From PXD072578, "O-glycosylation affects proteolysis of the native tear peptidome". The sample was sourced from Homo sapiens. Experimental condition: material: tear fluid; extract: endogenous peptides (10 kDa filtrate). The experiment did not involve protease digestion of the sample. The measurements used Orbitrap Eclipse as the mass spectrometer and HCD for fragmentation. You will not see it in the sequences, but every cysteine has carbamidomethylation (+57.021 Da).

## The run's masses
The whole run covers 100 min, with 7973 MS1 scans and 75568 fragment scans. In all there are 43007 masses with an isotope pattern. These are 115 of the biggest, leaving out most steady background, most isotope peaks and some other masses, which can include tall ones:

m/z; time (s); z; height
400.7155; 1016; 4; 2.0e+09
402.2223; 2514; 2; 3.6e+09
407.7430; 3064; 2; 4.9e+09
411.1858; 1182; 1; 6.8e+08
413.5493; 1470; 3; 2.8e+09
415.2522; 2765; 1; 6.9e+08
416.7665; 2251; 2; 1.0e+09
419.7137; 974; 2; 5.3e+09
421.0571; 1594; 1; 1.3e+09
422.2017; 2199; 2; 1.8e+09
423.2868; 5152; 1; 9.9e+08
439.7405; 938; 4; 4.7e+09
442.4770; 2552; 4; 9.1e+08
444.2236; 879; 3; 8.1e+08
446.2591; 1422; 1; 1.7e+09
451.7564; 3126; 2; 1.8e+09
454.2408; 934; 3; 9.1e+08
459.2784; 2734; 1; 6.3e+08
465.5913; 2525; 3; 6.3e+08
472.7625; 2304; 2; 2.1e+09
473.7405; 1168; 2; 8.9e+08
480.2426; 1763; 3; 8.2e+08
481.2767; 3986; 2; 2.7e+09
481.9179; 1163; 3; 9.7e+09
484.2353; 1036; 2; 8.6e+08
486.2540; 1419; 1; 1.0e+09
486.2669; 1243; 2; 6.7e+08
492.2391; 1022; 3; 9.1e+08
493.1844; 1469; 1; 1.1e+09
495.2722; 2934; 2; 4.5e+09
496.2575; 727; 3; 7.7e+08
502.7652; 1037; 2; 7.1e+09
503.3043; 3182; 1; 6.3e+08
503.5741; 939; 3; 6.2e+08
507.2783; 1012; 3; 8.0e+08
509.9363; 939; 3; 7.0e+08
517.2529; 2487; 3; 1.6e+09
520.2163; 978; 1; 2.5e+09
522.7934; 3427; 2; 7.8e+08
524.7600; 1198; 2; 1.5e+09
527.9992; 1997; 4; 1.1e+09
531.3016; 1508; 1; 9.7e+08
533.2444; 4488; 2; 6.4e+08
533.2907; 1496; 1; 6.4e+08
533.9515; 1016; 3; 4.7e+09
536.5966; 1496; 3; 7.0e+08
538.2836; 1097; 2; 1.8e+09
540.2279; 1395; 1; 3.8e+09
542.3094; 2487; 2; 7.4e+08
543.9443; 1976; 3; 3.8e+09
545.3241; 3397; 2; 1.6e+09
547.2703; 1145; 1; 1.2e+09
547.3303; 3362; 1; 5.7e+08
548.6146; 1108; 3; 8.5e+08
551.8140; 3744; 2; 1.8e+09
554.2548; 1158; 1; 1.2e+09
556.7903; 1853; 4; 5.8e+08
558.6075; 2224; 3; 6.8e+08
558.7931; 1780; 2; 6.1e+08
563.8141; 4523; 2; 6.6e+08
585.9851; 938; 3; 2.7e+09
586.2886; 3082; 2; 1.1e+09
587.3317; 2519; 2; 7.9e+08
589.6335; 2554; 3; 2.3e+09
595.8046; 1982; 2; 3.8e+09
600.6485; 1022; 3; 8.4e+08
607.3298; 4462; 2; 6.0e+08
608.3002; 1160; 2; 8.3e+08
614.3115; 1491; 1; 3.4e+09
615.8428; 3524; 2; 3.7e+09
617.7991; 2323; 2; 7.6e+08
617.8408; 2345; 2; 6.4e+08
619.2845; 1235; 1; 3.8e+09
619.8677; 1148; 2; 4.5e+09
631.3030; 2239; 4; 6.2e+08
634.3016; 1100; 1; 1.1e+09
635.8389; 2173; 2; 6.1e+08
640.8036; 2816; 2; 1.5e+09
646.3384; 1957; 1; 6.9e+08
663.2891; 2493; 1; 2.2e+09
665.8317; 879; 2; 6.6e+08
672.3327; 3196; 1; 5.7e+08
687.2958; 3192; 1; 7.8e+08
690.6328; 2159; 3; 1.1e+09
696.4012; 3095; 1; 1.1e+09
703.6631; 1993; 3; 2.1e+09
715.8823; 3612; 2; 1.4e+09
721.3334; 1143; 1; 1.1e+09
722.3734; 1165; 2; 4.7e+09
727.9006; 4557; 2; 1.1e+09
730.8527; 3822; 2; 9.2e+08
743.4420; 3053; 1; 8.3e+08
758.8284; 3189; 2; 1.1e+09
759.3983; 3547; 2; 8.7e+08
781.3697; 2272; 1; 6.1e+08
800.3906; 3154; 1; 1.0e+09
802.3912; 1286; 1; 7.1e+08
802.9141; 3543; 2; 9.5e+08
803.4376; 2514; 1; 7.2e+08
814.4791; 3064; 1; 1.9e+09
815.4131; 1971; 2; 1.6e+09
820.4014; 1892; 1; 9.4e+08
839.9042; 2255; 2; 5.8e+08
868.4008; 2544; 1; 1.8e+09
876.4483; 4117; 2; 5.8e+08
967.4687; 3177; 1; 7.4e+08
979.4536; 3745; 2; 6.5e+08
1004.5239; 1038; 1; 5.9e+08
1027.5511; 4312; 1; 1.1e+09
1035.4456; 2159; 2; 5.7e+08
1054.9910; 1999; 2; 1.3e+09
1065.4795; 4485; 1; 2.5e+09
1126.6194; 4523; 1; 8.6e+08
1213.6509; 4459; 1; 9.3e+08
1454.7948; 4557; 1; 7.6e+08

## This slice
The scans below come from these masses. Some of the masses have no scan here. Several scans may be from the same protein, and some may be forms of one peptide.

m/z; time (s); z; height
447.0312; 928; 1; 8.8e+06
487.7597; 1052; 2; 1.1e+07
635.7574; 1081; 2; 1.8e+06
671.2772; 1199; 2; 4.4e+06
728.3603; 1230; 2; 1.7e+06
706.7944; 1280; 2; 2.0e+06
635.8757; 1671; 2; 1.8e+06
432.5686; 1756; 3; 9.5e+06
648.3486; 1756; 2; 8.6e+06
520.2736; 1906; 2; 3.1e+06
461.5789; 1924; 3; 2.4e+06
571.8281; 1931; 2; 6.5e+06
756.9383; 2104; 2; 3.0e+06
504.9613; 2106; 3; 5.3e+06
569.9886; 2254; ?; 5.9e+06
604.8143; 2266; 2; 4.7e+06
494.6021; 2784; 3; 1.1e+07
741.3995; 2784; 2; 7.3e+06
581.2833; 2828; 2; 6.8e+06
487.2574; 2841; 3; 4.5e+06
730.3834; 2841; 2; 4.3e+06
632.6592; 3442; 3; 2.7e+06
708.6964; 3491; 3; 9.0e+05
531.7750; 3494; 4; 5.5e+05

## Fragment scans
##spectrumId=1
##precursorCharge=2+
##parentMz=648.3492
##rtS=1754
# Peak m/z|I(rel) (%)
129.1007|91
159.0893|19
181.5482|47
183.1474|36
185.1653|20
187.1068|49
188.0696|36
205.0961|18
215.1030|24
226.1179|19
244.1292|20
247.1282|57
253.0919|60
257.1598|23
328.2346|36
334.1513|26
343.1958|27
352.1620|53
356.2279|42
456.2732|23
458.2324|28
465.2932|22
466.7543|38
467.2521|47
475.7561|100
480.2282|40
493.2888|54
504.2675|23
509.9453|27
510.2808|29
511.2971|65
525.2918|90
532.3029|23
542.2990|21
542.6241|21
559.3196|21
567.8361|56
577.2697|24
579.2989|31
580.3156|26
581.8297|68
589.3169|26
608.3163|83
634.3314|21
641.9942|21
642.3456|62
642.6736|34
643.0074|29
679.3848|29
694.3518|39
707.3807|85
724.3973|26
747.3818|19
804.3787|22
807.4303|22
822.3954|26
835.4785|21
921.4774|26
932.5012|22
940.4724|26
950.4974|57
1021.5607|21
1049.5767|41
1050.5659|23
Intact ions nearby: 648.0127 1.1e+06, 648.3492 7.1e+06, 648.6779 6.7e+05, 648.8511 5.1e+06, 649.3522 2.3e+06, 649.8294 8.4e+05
Top candidate: KGAVHDVKDVLD (0.99)
Assigned peaks: y2+ = 247.13 | b3+ = 257.16 | a4+ = 328.23 | DVK internal = 343.20 | VHD internal = 352.16 | b4+ = 356.23 | a5+ = 465.29 | b9-H2O++ = 466.75 | b9++ = 475.76 | b5+ = 493.29 | b10++ = 525.29 | a6+ = 580.32 | b11++ = 581.83 | y5+ = 589.32 | b6+ = 608.32 | a7+ = 679.38 | b7+ = 707.38 | b8+ = 835.48 | b9-H2O+ = 932.50 | y8+ = 940.47 | b9+ = 950.50 | b10+ = 1049.58

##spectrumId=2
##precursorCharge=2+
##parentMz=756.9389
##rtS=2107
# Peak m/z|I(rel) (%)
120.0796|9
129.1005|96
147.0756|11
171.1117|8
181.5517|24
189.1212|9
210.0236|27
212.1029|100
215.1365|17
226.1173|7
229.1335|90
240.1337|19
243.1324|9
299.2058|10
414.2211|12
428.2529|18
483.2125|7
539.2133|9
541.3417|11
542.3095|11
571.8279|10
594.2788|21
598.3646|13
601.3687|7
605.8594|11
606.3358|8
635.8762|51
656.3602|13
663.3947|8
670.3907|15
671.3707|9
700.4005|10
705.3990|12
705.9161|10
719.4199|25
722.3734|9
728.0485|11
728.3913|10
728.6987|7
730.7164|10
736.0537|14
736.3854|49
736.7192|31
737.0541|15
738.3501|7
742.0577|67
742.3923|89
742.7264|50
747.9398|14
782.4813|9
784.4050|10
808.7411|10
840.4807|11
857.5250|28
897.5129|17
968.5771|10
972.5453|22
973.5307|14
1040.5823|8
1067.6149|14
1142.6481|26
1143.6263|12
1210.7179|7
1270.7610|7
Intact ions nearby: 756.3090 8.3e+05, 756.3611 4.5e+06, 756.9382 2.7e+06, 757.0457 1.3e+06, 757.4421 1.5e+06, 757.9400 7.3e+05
Top candidate: LEKGLDGAKKAVGGLG (0.99)
Assigned peaks: y2-H2O+ = 171.11 | y2+ = 189.12 | a2+ = 215.14 | b2+ = 243.13 | KGL internal = 299.21 | b4+ = 428.25 | b5+ = 541.34 | y13++ = 571.83 | y7+ = 601.37 | b12++ = 605.86 | y14++ = 635.88 | b6+ = 656.36 | y15++ = 700.40 | b15++ = 719.42 | precursor-H2O++ = 747.94 | b8+ = 784.41 | y10-NH3+ = 840.48 | y10+ = 857.53 | y11+ = 972.55 | y12-H2O+ = 1067.61 | y13+ = 1142.65 | b12+ = 1210.72 | y14+ = 1270.76

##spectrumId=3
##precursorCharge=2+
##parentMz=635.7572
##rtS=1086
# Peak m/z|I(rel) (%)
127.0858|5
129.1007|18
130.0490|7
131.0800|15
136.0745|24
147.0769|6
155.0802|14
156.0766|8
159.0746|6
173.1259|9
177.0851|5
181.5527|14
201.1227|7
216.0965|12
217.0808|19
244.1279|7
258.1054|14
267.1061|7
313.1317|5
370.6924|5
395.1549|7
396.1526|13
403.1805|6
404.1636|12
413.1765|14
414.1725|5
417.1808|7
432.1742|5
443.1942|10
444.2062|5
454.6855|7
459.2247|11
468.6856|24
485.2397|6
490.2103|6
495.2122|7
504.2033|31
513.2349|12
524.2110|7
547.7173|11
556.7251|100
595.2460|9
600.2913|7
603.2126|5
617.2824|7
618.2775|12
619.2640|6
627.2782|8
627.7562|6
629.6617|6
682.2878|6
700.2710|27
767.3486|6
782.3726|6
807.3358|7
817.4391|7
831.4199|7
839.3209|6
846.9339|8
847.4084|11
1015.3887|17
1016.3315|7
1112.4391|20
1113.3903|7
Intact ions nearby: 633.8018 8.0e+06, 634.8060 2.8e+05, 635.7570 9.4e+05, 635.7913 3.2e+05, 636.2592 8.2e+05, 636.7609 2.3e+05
Top candidate: SAPGSGNPCHEAS (0.99)
Assigned peaks: a2+ = 131.08 | b2+ = 159.07 | y2+ = 177.09 | PGSGN internal = 413.18 | y4+ = 443.19 | b11++ = 547.72 | y11++ = 556.73 | y5+ = 603.21 | y6+ = 700.27 | y10+ = 1015.39 | y11+ = 1112.44

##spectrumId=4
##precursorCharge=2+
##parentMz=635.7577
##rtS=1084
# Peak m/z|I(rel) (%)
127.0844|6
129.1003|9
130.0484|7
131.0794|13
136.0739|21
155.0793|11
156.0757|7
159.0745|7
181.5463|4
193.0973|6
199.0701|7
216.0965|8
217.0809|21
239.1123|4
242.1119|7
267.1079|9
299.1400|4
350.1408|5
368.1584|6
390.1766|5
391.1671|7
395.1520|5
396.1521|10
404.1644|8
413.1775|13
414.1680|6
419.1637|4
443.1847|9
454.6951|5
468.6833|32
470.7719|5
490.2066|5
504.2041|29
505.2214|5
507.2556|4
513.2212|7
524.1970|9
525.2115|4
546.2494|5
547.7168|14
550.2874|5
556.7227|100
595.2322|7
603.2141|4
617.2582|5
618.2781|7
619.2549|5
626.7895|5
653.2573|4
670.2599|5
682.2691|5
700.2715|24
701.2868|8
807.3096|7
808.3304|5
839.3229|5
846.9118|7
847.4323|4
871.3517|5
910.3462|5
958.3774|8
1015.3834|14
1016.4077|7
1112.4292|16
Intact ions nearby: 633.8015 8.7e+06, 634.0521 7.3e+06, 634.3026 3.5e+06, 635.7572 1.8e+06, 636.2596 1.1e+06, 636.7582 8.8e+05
The same precursor as scan 3 and at about the same time. The peaks in common include that scan's b2+, b11++, y4+, y5+, y6+, y10+, y11+ and y11++.
Top candidate: SAPGSGNPCHEAS (0.99)
Assigned peaks: a2+ = 131.08 | b2+ = 159.07 | PGS internal = 242.11 | PGSGN internal = 413.18 | y4+ = 443.18 | b11++ = 547.72 | y11++ = 556.72 | y5+ = 603.21 | y6-H2O+ = 682.27 | y6+ = 700.27 | y8+ = 871.35 | y9+ = 958.38 | y10+ = 1015.38 | y11+ = 1112.43

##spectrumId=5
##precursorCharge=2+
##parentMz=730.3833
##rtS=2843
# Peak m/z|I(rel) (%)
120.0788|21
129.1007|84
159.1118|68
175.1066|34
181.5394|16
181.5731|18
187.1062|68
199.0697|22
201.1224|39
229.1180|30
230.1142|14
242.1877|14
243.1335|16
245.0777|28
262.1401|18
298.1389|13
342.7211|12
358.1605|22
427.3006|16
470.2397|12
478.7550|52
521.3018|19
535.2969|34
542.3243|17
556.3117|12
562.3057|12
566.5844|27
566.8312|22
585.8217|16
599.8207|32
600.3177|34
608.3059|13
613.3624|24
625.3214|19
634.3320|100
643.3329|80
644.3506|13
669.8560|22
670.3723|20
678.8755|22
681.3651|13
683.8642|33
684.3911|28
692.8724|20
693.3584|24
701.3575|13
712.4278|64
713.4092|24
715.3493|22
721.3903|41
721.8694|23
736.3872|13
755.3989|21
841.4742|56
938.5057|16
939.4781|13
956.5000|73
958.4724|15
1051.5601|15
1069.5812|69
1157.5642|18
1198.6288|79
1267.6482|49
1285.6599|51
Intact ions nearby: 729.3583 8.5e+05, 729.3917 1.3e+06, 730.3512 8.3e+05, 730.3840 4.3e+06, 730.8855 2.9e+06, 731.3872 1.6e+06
Top candidate: KLGKDAVEDLESVG (0.99)
Assigned peaks: SV-CO internal = 159.11 | y2+ = 175.11 | SV internal = 187.11 | VE-CO internal = 201.12 | VE internal = 229.12 | b2+ = 242.19 | LE internal = 243.13 | ED internal = 245.08 | y3+ = 262.14 | EDL internal = 358.16 | b4+ = 427.30 | b9-NH3++ = 470.24 | b9++ = 478.76 | b10++ = 535.30 | b5+ = 542.32 | b11++ = 599.82 | b11++ isotope = 600.32 | b6+ = 613.36 | b12-H2O++ = 634.33 | b12++ = 643.33 | b13-H2O++ = 683.86 | b13++ = 692.87 | b7+ = 712.43 | precursor-H2O++ = 721.39 | precursor-NH3++ = 721.87 | b8+ = 841.47 | b9-H2O+ = 938.51 | b9-NH3+ = 939.48 | b9+ = 956.50 | b10-H2O+ = 1051.56 | b10+ = 1069.58 | b11+ = 1198.63 | b12-H2O+ = 1267.65 | b12+ = 1285.66

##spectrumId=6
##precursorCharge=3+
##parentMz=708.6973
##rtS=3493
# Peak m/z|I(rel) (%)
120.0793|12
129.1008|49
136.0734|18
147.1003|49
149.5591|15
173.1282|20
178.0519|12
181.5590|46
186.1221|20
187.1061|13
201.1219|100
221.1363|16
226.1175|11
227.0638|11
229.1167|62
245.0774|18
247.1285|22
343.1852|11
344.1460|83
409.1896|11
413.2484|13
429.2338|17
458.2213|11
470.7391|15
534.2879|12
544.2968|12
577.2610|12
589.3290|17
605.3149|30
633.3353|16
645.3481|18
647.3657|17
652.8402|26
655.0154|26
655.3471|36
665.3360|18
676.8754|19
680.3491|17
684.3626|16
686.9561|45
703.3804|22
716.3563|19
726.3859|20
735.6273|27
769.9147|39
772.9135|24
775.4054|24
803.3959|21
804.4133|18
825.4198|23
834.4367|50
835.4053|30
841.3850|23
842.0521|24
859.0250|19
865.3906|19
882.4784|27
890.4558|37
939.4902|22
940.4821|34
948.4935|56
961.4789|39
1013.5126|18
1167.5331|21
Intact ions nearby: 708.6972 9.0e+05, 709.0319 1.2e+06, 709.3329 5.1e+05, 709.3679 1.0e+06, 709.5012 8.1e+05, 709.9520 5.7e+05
Against scan 1, this peptide measures about 828.39 Da heavier. Recurring here: that scan's y2+, y5+ and y8+. Moved by the same mass, divided by the ion's charge: that scan's b10++ to 939.49 (b18++ here).
Top candidate: VEDLESVGKGAVHDVKDVLD (0.90)
Assigned peaks: a2+ = 201.12 | b2+ = 229.12 | y2+ = 247.13 | b3+ = 344.15 | LESV internal = 429.23 | y8++ = 470.74 | y5+ = 589.33 | b13-NH3++ = 652.84 | y13++ = 676.88 | y14++ = 726.39 | y15++ = 769.91 | y16-H2O++ = 825.42 | y16++ = 834.44 | y17-NH3++ = 882.48 | b18++ = 939.49 | y8+ = 940.48 | y18++ = 948.49

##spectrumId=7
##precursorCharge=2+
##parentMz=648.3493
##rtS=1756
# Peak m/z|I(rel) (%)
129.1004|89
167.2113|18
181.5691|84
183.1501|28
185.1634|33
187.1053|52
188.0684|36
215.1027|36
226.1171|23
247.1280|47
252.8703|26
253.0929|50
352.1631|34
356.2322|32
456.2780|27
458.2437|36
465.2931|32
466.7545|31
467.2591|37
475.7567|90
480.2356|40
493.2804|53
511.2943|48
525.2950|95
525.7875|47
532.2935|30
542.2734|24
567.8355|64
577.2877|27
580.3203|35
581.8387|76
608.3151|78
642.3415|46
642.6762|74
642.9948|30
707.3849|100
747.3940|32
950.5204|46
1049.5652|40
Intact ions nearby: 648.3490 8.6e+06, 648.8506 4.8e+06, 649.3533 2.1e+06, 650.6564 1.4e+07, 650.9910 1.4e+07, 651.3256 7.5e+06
The same precursor as scan 1 and at about the same time. Recurring here: scan 1's b5+, b6+, b7+, b9++, b10+, b10++, b11++ and y2+.
Top candidate: KGAVHDVKDVLD (0.99)
Assigned peaks: y2+ = 247.13 | VHD internal = 352.16 | b4+ = 356.23 | a5+ = 465.29 | b9-H2O++ = 466.75 | b9-H2O++ isotope = 467.26 | b9++ = 475.76 | b5+ = 493.28 | b10++ = 525.30 | a6+ = 580.32 | b11++ = 581.84 | b6+ = 608.32 | b7+ = 707.38 | b9+ = 950.52 | b10+ = 1049.57

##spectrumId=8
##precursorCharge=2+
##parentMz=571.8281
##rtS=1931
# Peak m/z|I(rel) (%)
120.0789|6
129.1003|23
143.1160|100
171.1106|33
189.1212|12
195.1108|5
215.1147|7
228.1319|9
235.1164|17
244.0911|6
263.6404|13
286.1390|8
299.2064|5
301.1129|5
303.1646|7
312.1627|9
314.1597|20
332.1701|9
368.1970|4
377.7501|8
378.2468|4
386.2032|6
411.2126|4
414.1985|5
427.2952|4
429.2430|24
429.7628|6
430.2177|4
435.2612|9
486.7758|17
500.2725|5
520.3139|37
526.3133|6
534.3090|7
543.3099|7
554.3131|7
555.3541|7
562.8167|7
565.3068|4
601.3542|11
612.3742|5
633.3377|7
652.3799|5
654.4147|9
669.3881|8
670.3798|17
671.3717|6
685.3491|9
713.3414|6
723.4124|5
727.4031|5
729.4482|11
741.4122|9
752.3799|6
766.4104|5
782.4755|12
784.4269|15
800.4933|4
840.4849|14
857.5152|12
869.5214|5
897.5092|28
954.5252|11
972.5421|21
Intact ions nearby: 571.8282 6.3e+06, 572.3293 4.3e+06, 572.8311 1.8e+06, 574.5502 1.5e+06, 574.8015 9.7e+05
Against scan 2, this peptide measures about 370.22 Da lighter. Recurring here: scan 2's y2+, y7+, y10+ and y11+. Shifted by that mass, divided by the ion's charge: that scan's b6+ to 286.14 (b3+ here), b12+ to 840.48 (b9+ here), b15++ to 534.31 (b12++ here).
Top candidate: GLDGAKKAVGGLG (0.99)
Assigned peaks: a2+ = 143.12 | b2+ = 171.11 | y2+ = 189.12 | y3-H2O+ = 228.13 | DGA internal = 244.09 | b3+ = 286.14 | KAV internal = 299.21 | y4+ = 303.16 | b5+ = 414.20 | KKAV internal = 427.30 | y11++ = 486.78 | b12++ = 534.31 | y12++ = 543.31 | precursor-H2O++ = 562.82 | y7+ = 601.35 | b7-H2O+ = 652.38 | b7+ = 670.38 | b8-H2O+ = 723.41 | y8+ = 729.45 | b8+ = 741.41 | y9+ = 800.49 | b9+ = 840.48 | y10+ = 857.52 | b10+ = 897.51 | b11+ = 954.53 | y11+ = 972.54

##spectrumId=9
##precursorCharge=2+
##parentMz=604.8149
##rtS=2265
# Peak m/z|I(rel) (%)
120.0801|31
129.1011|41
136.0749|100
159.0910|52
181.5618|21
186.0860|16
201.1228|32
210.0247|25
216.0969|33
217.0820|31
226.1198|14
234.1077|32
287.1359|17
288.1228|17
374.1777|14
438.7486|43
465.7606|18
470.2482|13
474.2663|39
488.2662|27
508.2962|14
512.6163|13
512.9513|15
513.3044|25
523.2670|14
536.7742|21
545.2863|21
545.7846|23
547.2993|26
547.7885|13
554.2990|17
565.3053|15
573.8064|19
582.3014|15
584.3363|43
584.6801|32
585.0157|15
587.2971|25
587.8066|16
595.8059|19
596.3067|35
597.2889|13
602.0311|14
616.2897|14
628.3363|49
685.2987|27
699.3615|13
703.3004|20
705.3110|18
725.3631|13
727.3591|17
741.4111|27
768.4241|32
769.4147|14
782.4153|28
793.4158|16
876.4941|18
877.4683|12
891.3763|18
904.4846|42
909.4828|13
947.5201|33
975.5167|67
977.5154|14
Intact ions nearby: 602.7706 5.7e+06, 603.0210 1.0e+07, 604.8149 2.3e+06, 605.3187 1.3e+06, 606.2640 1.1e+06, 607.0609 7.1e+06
Top candidate: DIRKDLYANT (0.95)
Assigned peaks: imm Y = 136.07 | a2+ = 201.12 | y2-H2O+ = 216.10 | y2-NH3+ = 217.08 | y2+ = 234.11 | y3-H2O+ = 287.14 | y3-NH3+ = 288.12 | b8++ = 488.27 | b4+ = 513.30 | b9-NH3++ = 536.77 | b9++ = 545.29 | b9++ isotope = 545.78 | y9++ = 547.30 | precursor-H2O++ = 595.81 | precursor-NH3++ = 596.31 | b5+ = 628.34 | b6+ = 741.41 | b7+ = 904.48 | a8+ = 947.52 | b8+ = 975.52

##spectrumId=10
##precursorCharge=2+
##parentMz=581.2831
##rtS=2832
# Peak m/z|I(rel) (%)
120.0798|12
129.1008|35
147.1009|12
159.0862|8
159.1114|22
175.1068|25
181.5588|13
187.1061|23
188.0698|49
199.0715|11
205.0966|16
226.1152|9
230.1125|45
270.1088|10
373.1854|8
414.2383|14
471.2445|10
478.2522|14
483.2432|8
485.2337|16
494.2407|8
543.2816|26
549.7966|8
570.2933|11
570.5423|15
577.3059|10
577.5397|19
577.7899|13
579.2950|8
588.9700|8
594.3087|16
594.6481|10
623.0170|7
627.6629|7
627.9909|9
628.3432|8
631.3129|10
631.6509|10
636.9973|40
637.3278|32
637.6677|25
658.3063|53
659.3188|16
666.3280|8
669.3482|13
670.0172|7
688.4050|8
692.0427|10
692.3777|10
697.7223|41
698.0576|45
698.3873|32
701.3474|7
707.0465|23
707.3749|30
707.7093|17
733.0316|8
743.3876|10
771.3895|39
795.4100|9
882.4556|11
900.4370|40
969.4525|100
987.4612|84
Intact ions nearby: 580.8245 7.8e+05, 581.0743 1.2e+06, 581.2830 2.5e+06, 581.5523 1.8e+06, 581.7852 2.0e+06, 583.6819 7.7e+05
Relative to scan 5, the neutral mass is about 298.20 Da lighter. Shared peaks include that scan's y2+. Shifted by that mass: scan 5's b7+ to 414.24 (b4+ here), b8+ to 543.28 (b5+ here), b9+ to 658.31 (b6+ here), b10+ to 771.39 (b7+ here), b11+ to 900.44 (b8+ here).
Top candidate: KDAVEDLESVG (0.99)
Assigned peaks: y2+ = 175.11 | b2-H2O+ = 226.12 | b4+ = 414.24 | b9-H2O++ = 485.23 | b9++ = 494.24 | b5+ = 543.28 | b6+ = 658.31 | b7+ = 771.39 | b8+ = 900.44 | b9-H2O+ = 969.45 | b9+ = 987.46

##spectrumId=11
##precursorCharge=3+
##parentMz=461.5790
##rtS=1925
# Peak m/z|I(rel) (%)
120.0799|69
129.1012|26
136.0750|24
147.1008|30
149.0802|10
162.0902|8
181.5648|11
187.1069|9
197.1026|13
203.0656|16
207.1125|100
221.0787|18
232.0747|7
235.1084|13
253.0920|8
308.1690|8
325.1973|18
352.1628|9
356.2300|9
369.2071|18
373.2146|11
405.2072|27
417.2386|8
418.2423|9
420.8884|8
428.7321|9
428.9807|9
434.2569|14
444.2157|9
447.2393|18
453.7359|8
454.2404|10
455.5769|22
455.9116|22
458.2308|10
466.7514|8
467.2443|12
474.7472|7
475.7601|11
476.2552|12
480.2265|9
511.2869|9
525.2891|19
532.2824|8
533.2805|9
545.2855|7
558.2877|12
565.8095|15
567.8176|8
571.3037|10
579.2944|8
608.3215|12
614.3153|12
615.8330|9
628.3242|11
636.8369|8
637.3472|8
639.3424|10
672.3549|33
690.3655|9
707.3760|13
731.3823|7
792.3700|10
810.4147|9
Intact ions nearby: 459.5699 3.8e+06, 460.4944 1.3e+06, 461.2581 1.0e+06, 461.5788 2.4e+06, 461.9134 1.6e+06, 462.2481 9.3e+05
Against scan 7, the neutral mass is about 87.03 Da heavier. The peaks in common include that scan's b4+, b6+, b7+, b9++ and b10++.
Top candidate: KGAVHDVKDVLDS (0.99)
Assigned peaks: b3-H2O++ = 120.08 | y2-H2O+ = 203.07 | y2+ = 221.08 | AVH internal = 308.17 | VHD internal = 352.16 | b4+ = 356.23 | b8++ = 418.24 | precursor-H2O+++ = 455.58 | precursor-NH3+++ = 455.91 | b9-H2O++ = 466.75 | b9-NH3++ = 467.24 | b9++ = 475.76 | b5-NH3+ = 476.26 | b10++ = 525.29 | b6+ = 608.32 | b12++ = 639.34 | b7-NH3+ = 690.37 | b7+ = 707.38

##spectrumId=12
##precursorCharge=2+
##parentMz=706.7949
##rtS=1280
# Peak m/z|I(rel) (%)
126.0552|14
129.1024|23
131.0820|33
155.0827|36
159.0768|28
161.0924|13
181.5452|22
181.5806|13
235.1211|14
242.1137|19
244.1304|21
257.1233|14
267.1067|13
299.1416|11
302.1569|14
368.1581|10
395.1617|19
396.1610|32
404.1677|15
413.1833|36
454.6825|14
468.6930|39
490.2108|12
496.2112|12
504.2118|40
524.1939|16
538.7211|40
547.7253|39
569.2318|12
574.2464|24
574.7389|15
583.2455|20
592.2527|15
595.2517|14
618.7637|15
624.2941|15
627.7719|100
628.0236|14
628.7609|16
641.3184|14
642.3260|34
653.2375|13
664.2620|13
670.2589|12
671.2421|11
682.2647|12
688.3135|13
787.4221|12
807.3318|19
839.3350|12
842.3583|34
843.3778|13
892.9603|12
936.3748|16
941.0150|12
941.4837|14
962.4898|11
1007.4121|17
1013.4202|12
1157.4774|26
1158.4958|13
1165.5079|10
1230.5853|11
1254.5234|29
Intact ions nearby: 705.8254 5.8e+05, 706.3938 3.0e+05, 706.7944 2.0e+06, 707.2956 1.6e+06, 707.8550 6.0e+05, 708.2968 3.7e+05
Against scan 4, this peptide measures about 142.07 Da heavier. Shared peaks include that scan's b2+ and b11++. Moved by the same mass, divided by the ion's charge: scan 4's y6+ to 842.36 (y8+ here), y8+ to 1013.42 (y10+ here), y10+ to 1157.48 (y12+ here), y11+ to 1254.52 (y13+ here), y11++ to 627.77 (y13++ here).
Top candidate: SAPGSGNPCHEASAA (0.99)
Assigned peaks: a2+ = 131.08 | b2+ = 159.08 | y2+ = 161.09 | PGS internal = 242.11 | PGSGN internal = 413.18 | PCHE internal = 524.19 | b11-H2O++ = 538.72 | b11++ = 547.73 | b12-H2O++ = 574.25 | b12-NH3++ = 574.74 | b12++ = 583.25 | y13-H2O++ = 618.76 | y13++ = 627.77 | PCHEAS internal = 682.26 | y8+ = 842.36 | y10+ = 1013.42 | y12+ = 1157.48 | y13+ = 1254.52

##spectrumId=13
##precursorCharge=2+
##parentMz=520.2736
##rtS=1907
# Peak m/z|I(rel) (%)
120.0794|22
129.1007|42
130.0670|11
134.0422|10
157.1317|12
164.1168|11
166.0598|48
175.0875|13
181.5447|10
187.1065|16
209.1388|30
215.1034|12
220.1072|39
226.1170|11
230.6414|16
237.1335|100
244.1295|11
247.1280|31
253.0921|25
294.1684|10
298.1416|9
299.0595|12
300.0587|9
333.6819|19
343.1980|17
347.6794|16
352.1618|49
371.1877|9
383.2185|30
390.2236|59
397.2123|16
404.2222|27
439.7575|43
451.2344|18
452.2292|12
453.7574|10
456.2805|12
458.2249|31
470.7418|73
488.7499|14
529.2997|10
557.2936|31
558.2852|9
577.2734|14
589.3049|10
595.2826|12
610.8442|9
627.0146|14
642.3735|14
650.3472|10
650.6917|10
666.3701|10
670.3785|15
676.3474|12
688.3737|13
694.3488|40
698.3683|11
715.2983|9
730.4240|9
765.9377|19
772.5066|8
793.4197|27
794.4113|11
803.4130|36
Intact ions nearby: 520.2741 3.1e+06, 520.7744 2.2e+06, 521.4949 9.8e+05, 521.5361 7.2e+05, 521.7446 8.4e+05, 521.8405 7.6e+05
Compared with scan 1, the neutral mass is about 256.15 Da lighter. Shared peaks include scan 1's y2+. Shifted by that mass, divided by the ion's charge: that scan's b5+ to 237.13 (b2+ here), b6+ to 352.16 (b3+ here), b7+ to 451.23 (b4+ here), b9+ to 694.35 (b6+ here), b9++ to 347.68 (b6++ here).
Top candidate: VHDVKDVLD (0.99)
Assigned peaks: y1+ = 134.04 | a2+ = 209.14 | b4++ = 226.12 | b2+ = 237.13 | y2+ = 247.13 | DVK internal = 343.20 | b6++ = 347.68 | b3+ = 352.16 | b7++ = 397.21 | b4+ = 451.23 | b8++ = 453.76 | KDVL internal = 456.28 | DVKD internal = 458.22 | y8++ = 470.74 | y6-H2O+ = 670.38 | b6-H2O+ = 676.35 | b6+ = 694.35 | b7+ = 793.42 | y7+ = 803.41

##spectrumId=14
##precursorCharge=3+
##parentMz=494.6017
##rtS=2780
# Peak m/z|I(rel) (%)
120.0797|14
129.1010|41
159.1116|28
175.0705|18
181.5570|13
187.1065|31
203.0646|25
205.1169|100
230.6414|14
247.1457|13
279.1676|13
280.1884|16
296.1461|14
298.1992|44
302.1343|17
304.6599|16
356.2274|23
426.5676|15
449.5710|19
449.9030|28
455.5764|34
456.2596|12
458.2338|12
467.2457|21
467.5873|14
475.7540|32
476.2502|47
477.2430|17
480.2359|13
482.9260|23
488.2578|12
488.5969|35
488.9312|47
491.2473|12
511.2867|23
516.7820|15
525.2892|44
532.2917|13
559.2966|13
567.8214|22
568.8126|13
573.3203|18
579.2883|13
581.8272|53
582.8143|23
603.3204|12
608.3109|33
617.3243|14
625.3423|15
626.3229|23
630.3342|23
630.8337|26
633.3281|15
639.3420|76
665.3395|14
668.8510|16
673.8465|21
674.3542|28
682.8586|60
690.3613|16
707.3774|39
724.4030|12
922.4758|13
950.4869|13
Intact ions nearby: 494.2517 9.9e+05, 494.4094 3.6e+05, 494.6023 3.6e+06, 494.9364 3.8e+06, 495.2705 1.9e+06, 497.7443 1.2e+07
Against scan 11, this peptide measures about 99.07 Da heavier. The peaks in common include scan 11's b4+, b6+, b7+, b9++, b10++ and b12++.
Top candidate: KGAVHDVKDVLDSV (0.99)
Assigned peaks: b3-H2O++ = 120.08 | DS-CO internal = 175.07 | y2-H2O+ = 187.11 | DS internal = 203.06 | y2+ = 205.12 | b5++ = 247.15 | b6-NH3++ = 296.15 | y3-H2O+ = 302.13 | b6++ = 304.66 | b4+ = 356.23 | b9-NH3++ = 467.25 | b9++ = 475.75 | precursor-H2O+++ = 488.60 | precursor-H2O+++ isotope = 488.93 | b10++ = 525.29 | y5+ = 532.29 | b11-NH3++ = 573.32 | b11++ = 581.83 | b6+ = 608.31 | b12-H2O++ = 630.33 | b12-NH3++ = 630.83 | b12++ = 639.34 | b13-H2O++ = 673.85 | b13-H2O++ isotope = 674.35 | b13++ = 682.86 | b7+ = 707.38

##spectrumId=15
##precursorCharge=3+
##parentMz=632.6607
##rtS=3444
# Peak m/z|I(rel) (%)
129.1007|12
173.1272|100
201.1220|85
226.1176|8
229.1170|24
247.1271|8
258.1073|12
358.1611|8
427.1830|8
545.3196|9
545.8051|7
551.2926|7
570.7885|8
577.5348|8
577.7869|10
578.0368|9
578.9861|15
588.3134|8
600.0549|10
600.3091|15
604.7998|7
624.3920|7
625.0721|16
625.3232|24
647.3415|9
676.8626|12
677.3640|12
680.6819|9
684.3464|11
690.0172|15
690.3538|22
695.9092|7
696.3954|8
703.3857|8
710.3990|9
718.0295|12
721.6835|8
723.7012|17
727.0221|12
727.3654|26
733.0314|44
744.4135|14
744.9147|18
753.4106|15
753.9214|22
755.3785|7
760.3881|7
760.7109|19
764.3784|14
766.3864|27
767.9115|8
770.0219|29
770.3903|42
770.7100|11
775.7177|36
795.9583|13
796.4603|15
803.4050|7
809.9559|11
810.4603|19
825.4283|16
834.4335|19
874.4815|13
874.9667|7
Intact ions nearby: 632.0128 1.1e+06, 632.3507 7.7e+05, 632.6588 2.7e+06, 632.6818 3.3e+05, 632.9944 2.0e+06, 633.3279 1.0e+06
Relative to scan 6, this peptide measures about 228.11 Da lighter. The peaks in common include scan 6's y2+, y13++ and y16++. Shifted by that mass, divided by the ion's charge: that scan's b18++ to 825.43 (b16++ here).
Top candidate: DLESVGKGAVHDVKDVLD (0.90)
Assigned peaks: a2+ = 201.12 | b2+ = 229.12 | y2+ = 247.13 | b3+ = 358.16 | b4-H2O+ = 427.18 | b12++ = 604.80 | y13++ = 676.86 | y13++ isotope = 677.36 | b16++ = 825.43 | y16++ = 834.43

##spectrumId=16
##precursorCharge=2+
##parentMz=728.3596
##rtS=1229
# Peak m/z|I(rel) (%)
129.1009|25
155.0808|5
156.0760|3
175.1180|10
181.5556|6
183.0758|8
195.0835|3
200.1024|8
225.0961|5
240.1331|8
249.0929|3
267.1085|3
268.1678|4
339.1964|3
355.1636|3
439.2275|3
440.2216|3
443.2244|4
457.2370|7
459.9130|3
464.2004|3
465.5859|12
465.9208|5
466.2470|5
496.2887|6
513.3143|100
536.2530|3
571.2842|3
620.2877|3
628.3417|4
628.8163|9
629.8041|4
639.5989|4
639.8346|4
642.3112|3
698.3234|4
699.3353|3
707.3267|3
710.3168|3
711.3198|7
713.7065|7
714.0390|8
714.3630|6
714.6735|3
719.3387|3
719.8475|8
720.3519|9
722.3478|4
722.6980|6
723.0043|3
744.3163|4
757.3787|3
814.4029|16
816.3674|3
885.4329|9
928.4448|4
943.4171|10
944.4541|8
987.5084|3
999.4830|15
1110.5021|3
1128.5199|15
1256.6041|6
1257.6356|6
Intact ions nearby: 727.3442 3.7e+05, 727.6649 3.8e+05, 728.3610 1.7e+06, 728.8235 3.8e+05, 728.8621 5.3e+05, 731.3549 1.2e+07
Top candidate: AQKENAGEDPGLAR (0.99)
Assigned peaks: PG internal = 155.08 | y1+ = 175.12 | b2-NH3+ = 183.08 | b2+ = 200.10 | b4-H2O+ = 439.23 | b4-NH3+ = 440.22 | y9++ = 443.22 | b4+ = 457.24 | y5-NH3+ = 496.29 | y5+ = 513.31 | b5+ = 571.28 | y6+ = 628.34 | y12++ = 628.82 | b6+ = 642.31 | b7+ = 699.34 | precursor-NH3++ = 719.85 | precursor-NH3++ isotope = 720.35 | y7+ = 757.38 | y8+ = 814.40 | y9+ = 885.43 | b9+ = 943.42 | y10+ = 999.48 | y11-H2O+ = 1110.50 | y11+ = 1128.52 | y12+ = 1256.60

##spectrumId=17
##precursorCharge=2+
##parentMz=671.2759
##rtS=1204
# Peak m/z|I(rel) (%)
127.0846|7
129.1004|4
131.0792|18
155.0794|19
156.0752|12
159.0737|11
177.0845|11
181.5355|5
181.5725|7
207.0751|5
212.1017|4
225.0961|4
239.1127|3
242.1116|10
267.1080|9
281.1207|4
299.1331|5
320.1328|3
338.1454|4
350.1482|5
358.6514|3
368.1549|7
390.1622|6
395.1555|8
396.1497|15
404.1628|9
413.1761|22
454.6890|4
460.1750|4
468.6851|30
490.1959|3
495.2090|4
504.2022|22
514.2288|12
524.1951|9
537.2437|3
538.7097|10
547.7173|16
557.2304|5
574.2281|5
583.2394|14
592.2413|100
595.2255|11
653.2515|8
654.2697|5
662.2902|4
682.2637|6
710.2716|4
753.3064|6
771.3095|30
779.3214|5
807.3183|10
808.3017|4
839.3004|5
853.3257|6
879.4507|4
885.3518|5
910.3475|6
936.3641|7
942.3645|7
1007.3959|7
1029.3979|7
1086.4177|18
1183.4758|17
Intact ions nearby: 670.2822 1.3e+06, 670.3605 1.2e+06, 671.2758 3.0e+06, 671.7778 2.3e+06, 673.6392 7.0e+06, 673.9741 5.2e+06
Against scan 4, this peptide measures about 71.04 Da heavier. The peaks in common include that scan's b2+ and b11++. Shifted by that mass: scan 4's y4+ to 514.23 (y5+ here), y6+ to 771.31 (y7+ here), y9+ to 1029.40 (y10+ here), y10+ to 1086.42 (y11+ here), y11+ to 1183.48 (y12+ here).
Top candidate: SAPGSGNPCHEASA (0.99)
Assigned peaks: PG-CO internal = 127.08 | a2+ = 131.08 | PG internal = 155.08 | b2+ = 159.07 | y2+ = 177.08 | NP internal = 212.10 | HE-CO internal = 239.11 | PGS internal = 242.11 | HE internal = 267.11 | PGSG internal = 299.13 | HEA-H2O internal = 320.13 | HEA internal = 338.15 | PGSGN internal = 413.18 | y5+ = 514.23 | b11-H2O++ = 538.71 | b11++ = 547.72 | b12-H2O++ = 574.23 | b12++ = 583.24 | y12++ = 592.24 | PCHEA internal = 595.23 | PCHEAS internal = 682.26 | y7-H2O+ = 753.31 | y7+ = 771.31 | y8+ = 885.35 | y9+ = 942.36 | y10+ = 1029.40 | y11+ = 1086.42 | y12+ = 1183.48

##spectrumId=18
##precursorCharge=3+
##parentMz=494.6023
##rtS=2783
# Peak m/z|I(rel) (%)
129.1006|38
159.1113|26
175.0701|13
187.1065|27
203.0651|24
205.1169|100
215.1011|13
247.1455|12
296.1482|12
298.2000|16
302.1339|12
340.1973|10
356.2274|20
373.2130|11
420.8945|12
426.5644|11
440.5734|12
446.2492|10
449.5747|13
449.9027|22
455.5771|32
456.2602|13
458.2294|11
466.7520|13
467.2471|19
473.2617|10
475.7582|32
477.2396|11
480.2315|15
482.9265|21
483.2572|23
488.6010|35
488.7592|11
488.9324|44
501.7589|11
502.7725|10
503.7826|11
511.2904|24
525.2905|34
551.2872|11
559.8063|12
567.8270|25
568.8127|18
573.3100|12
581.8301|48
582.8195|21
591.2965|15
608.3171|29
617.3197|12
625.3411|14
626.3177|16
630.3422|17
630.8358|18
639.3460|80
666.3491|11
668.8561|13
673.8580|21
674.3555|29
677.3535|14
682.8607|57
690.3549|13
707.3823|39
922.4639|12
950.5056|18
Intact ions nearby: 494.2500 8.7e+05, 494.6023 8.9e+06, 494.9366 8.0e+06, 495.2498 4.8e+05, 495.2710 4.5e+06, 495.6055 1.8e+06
Same precursor as scan 14 and at about the same time. Recurring here: that scan's b6+, b7+, b9++, b10++, b11++, b12++, b13++ and y2+.
Top candidate: KGAVHDVKDVLDSV (0.99)
Assigned peaks: DS-CO internal = 175.07 | y2-H2O+ = 187.11 | DS internal = 203.07 | y2+ = 205.12 | DV internal = 215.10 | b5++ = 247.15 | b6-NH3++ = 296.15 | y3-H2O+ = 302.13 | b4+ = 356.23 | b9-H2O++ = 466.75 | b9-NH3++ = 467.25 | b9++ = 475.76 | precursor-H2O+++ = 488.60 | precursor-NH3+++ = 488.93 | b10++ = 525.29 | b11-NH3++ = 573.31 | b11++ = 581.83 | b6-NH3+ = 591.30 | b6+ = 608.32 | b12-H2O++ = 630.34 | b12-NH3++ = 630.84 | b12++ = 639.35 | b13-H2O++ = 673.86 | b13-NH3++ = 674.36 | y13++ = 677.35 | b13++ = 682.86 | b7-NH3+ = 690.35 | b7+ = 707.38 | b9+ = 950.51

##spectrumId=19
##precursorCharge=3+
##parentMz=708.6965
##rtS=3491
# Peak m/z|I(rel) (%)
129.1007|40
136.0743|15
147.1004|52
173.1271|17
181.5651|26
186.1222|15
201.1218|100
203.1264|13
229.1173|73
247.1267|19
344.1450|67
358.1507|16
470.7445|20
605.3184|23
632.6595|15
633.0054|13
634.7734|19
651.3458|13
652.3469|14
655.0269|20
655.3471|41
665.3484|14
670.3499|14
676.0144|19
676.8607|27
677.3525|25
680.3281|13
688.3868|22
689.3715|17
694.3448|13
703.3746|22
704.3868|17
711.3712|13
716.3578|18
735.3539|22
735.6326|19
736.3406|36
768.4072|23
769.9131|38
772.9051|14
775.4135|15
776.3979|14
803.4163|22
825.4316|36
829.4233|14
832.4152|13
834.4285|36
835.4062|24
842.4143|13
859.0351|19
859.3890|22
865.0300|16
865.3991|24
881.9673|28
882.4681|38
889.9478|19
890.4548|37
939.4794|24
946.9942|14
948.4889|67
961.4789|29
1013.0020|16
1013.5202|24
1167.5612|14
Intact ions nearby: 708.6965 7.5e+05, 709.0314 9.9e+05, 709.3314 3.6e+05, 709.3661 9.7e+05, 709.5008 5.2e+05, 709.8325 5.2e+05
The same precursor as scan 6 and at about the same time. Shared peaks include that scan's b3+, b18++, y2+, y8++, y13++, y15++, y16++ and y18++.
Top candidate: VEDLESVGKGAVHDVKDVLD (0.99)
Assigned peaks: GK internal = 186.12 | a2+ = 201.12 | b2+ = 229.12 | y2+ = 247.13 | b3+ = 344.15 | y8++ = 470.74 | y18+++ = 632.66 | y13++ = 676.86 | y6+ = 688.39 | y15++ = 769.91 | y7+ = 803.42 | y16-H2O++ = 825.43 | y16++ = 834.43 | y17-H2O++ = 881.97 | y17-NH3++ = 882.47 | b17++ = 889.95 | b17++ isotope = 890.45 | b18++ = 939.48 | y18++ = 948.49 | y19++ = 1013.00

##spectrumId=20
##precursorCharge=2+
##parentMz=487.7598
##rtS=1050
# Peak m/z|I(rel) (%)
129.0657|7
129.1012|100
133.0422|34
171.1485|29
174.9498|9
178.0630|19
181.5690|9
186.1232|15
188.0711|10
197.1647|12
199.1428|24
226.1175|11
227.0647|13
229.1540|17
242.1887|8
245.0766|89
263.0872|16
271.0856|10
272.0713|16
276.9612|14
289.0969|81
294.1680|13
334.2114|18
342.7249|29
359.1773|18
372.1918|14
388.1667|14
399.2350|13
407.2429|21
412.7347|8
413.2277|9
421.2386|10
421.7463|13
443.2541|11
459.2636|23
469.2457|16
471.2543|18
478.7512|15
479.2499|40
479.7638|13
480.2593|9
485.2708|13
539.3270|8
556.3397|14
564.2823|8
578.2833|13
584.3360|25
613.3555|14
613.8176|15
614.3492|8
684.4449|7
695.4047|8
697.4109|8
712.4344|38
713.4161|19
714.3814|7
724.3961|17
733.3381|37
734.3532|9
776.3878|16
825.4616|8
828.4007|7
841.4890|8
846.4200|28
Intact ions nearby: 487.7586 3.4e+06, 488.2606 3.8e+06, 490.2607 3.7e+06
Relative to scan 5, this peptide measures about 485.25 Da lighter. Recurring here: that scan's b2+, b6+, b7+ and b8+.
Top candidate: KLGKDAVED (0.85); alternatively another sequence or form (0.15)
Assigned peaks: b2+ = 242.19 | y2-H2O+ = 245.08 | y2+ = 263.09 | b8-NH3++ = 412.73 | b8++ = 421.24 | precursor-H2O++ = 478.75 | precursor-NH3++ = 479.25 | b6+ = 613.36 | a7+ = 684.44 | b7-NH3+ = 695.40 | b7+ = 712.43 | y7+ = 733.34 | y8-H2O+ = 828.40 | b8+ = 841.49 | y8+ = 846.42

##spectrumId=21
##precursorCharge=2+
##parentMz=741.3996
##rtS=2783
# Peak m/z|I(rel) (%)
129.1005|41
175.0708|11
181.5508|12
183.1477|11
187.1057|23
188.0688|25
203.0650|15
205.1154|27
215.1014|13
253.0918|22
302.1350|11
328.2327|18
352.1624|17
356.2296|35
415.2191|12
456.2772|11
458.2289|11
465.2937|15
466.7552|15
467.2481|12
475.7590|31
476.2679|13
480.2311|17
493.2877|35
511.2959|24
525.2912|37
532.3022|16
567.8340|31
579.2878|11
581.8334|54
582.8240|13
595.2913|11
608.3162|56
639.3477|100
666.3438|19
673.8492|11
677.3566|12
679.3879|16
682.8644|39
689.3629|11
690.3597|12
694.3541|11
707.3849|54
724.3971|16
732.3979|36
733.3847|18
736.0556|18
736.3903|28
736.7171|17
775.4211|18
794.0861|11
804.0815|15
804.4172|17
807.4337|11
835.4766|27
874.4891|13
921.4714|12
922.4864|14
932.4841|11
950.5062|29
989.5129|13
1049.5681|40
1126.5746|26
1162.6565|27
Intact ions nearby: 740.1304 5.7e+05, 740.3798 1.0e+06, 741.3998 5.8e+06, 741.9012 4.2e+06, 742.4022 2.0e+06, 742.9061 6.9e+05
Same neutral mass as scan 18, at another charge and at about the same time. Recurring here: scan 18's b9+, b9++, b10++, b11++, b12++, b13++, y2+ and y13++.
Top candidate: KGAVHDVKDVLDSV (0.99)
Assigned peaks: DS-CO internal = 175.07 | y2-H2O+ = 187.11 | DS internal = 203.07 | y2+ = 205.12 | DV internal = 215.10 | HD internal = 253.09 | y3-H2O+ = 302.14 | a4+ = 328.23 | VHD internal = 352.16 | b4+ = 356.23 | y4-H2O+ = 415.22 | a5+ = 465.29 | b9-H2O++ = 466.76 | b9-NH3++ = 467.25 | b9++ = 475.76 | b5-NH3+ = 476.27 | b5+ = 493.29 | b10++ = 525.29 | y5+ = 532.30 | b11++ = 581.83 | b6+ = 608.32 | b12++ = 639.35 | b13-H2O++ = 673.85 | y13++ = 677.36 | a7+ = 679.39 | b13++ = 682.86 | b7-NH3+ = 690.36 | b7+ = 707.38 | precursor-H2O++ = 732.40 | y7+ = 775.42 | b8+ = 835.48 | y8+ = 874.49 | b9+ = 950.51 | y9+ = 989.51 | b10+ = 1049.57 | y10+ = 1126.57 | b11+ = 1162.66

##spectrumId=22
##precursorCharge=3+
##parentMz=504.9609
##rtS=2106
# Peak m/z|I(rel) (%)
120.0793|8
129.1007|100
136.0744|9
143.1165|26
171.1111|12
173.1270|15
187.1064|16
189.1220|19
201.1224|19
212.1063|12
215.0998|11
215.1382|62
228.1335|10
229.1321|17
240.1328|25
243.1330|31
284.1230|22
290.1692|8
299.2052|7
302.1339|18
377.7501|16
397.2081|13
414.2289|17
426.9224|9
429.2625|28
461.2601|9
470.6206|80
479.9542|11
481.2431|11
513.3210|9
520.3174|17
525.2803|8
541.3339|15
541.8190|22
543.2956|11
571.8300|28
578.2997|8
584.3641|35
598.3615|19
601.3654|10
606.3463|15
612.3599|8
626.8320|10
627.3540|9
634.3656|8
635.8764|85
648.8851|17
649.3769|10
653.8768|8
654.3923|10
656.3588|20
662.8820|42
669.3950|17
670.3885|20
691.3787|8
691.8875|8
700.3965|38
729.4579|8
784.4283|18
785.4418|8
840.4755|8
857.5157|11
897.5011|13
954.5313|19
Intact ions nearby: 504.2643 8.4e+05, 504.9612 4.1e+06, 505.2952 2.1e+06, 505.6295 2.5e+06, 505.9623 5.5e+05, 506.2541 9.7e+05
The same neutral mass as scan 2, at another charge and at about the same time. Recurring here: scan 2's b5+, b6+, y2+, y7+, y10+, y13++, y14++ and y15++.
Top candidate: LEKGLDGAKKAVGGLG (0.99)
Assigned peaks: y2-H2O+ = 171.11 | y2+ = 189.12 | a2+ = 215.14 | y3-H2O+ = 228.13 | b2+ = 243.13 | KGL internal = 299.21 | y10++ = 429.26 | b5+ = 541.33 | y13++ = 571.83 | y7+ = 601.37 | y14-NH3++ = 627.35 | b13++ = 634.37 | y14++ = 635.88 | b14-H2O++ = 653.88 | b6+ = 656.36 | b14++ = 662.88 | y15-NH3++ = 691.89 | y15++ = 700.40 | y8+ = 729.46 | b8+ = 784.43 | y10+ = 857.52 | y11-H2O+ = 954.53

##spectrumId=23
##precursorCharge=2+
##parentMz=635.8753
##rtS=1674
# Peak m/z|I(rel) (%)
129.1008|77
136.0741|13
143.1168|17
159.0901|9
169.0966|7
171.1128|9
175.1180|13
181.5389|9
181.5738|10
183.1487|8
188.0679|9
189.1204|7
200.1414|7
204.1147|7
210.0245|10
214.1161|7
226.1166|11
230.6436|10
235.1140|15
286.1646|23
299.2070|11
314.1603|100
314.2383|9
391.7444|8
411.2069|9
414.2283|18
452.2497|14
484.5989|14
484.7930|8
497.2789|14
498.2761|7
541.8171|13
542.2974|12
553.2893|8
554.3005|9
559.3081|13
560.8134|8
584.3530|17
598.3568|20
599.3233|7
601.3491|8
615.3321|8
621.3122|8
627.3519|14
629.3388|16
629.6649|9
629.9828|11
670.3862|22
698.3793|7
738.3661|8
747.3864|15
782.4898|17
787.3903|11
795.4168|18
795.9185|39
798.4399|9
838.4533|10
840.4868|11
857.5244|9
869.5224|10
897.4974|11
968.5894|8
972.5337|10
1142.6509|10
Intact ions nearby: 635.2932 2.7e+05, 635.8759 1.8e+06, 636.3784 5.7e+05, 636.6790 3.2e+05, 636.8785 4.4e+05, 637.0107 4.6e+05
Relative to scan 8, the neutral mass is about 128.09 Da heavier. Shared peaks include that scan's y2+, y10+ and y11+. Shifted by that mass: scan 8's b2+ to 299.21 (b3+ here), b3+ to 414.23 (b4+ here), b5+ to 542.30 (b6+ here), b8+ to 869.52 (b9+ here), b9+ to 968.59 (b10+ here).
Top candidate: KGLDGAKKAVGGLG (0.99)
Assigned peaks: b2-NH3+ = 169.10 | y2-H2O+ = 171.11 | y2+ = 189.12 | VGG internal = 214.12 | b3+ = 299.21 | b4+ = 414.23 | b10++ = 484.79 | b12++ = 541.82 | b6+ = 542.30 | b13++ = 598.36 | precursor-NH3++ = 627.35 | b7+ = 670.39 | y10-NH3+ = 840.49 | y10+ = 857.52 | b9+ = 869.52 | b10+ = 968.59 | y11+ = 972.53 | y13+ = 1142.65

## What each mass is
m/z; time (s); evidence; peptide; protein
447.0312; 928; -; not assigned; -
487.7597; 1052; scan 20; KLGKDAVED; DCD, a contaminant
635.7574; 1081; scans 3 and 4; SAPGSGNPCHEAS; DCD, a contaminant
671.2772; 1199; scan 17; SAPGSGNPCHEASA; DCD, a contaminant
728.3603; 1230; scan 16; AQKENAGEDPGLAR; DCD, a contaminant
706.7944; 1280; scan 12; SAPGSGNPCHEASAA; DCD, a contaminant
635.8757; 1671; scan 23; KGLDGAKKAVGGLG; DCD, a contaminant
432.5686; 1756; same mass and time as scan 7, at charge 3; KGAVHDVKDVLD; DCD, a contaminant
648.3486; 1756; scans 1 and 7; KGAVHDVKDVLD; DCD, a contaminant
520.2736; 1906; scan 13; VHDVKDVLD; DCD, a contaminant
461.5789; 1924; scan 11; KGAVHDVKDVLDS; DCD, a contaminant
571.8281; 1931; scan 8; GLDGAKKAVGGLG; DCD, a contaminant
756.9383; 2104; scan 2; LEKGLDGAKKAVGGLG; DCD, a contaminant
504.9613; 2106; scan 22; LEKGLDGAKKAVGGLG; DCD, a contaminant
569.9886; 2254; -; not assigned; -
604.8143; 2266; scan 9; DIRKDLYANT; ACTG1 (or a close relative)
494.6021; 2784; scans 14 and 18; KGAVHDVKDVLDSV; DCD, a contaminant
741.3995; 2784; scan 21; KGAVHDVKDVLDSV; DCD, a contaminant
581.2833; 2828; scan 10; KDAVEDLESVG; DCD, a contaminant
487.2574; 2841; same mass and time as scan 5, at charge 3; KLGKDAVEDLESVG; DCD, a contaminant
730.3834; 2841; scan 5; KLGKDAVEDLESVG; DCD, a contaminant
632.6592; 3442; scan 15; DLESVGKGAVHDVKDVLD; DCD, a contaminant
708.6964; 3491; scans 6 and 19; VEDLESVGKGAVHDVKDVLD; DCD, a contaminant
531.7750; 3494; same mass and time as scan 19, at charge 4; VEDLESVGKGAVHDVKDVLD; DCD, a contaminant

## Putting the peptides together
- Scans 1, 2, 3, 4, 5, 6, 7, 8, 10, 11, 12, 13, 14, 15, 16, 17, 18, 19, 20, 21, 22 and 23: 16 peptides of Dermcidin (DCD, P81605), a common contaminant. These scans cover residues 26-53 and 66-109 of its 110 residues.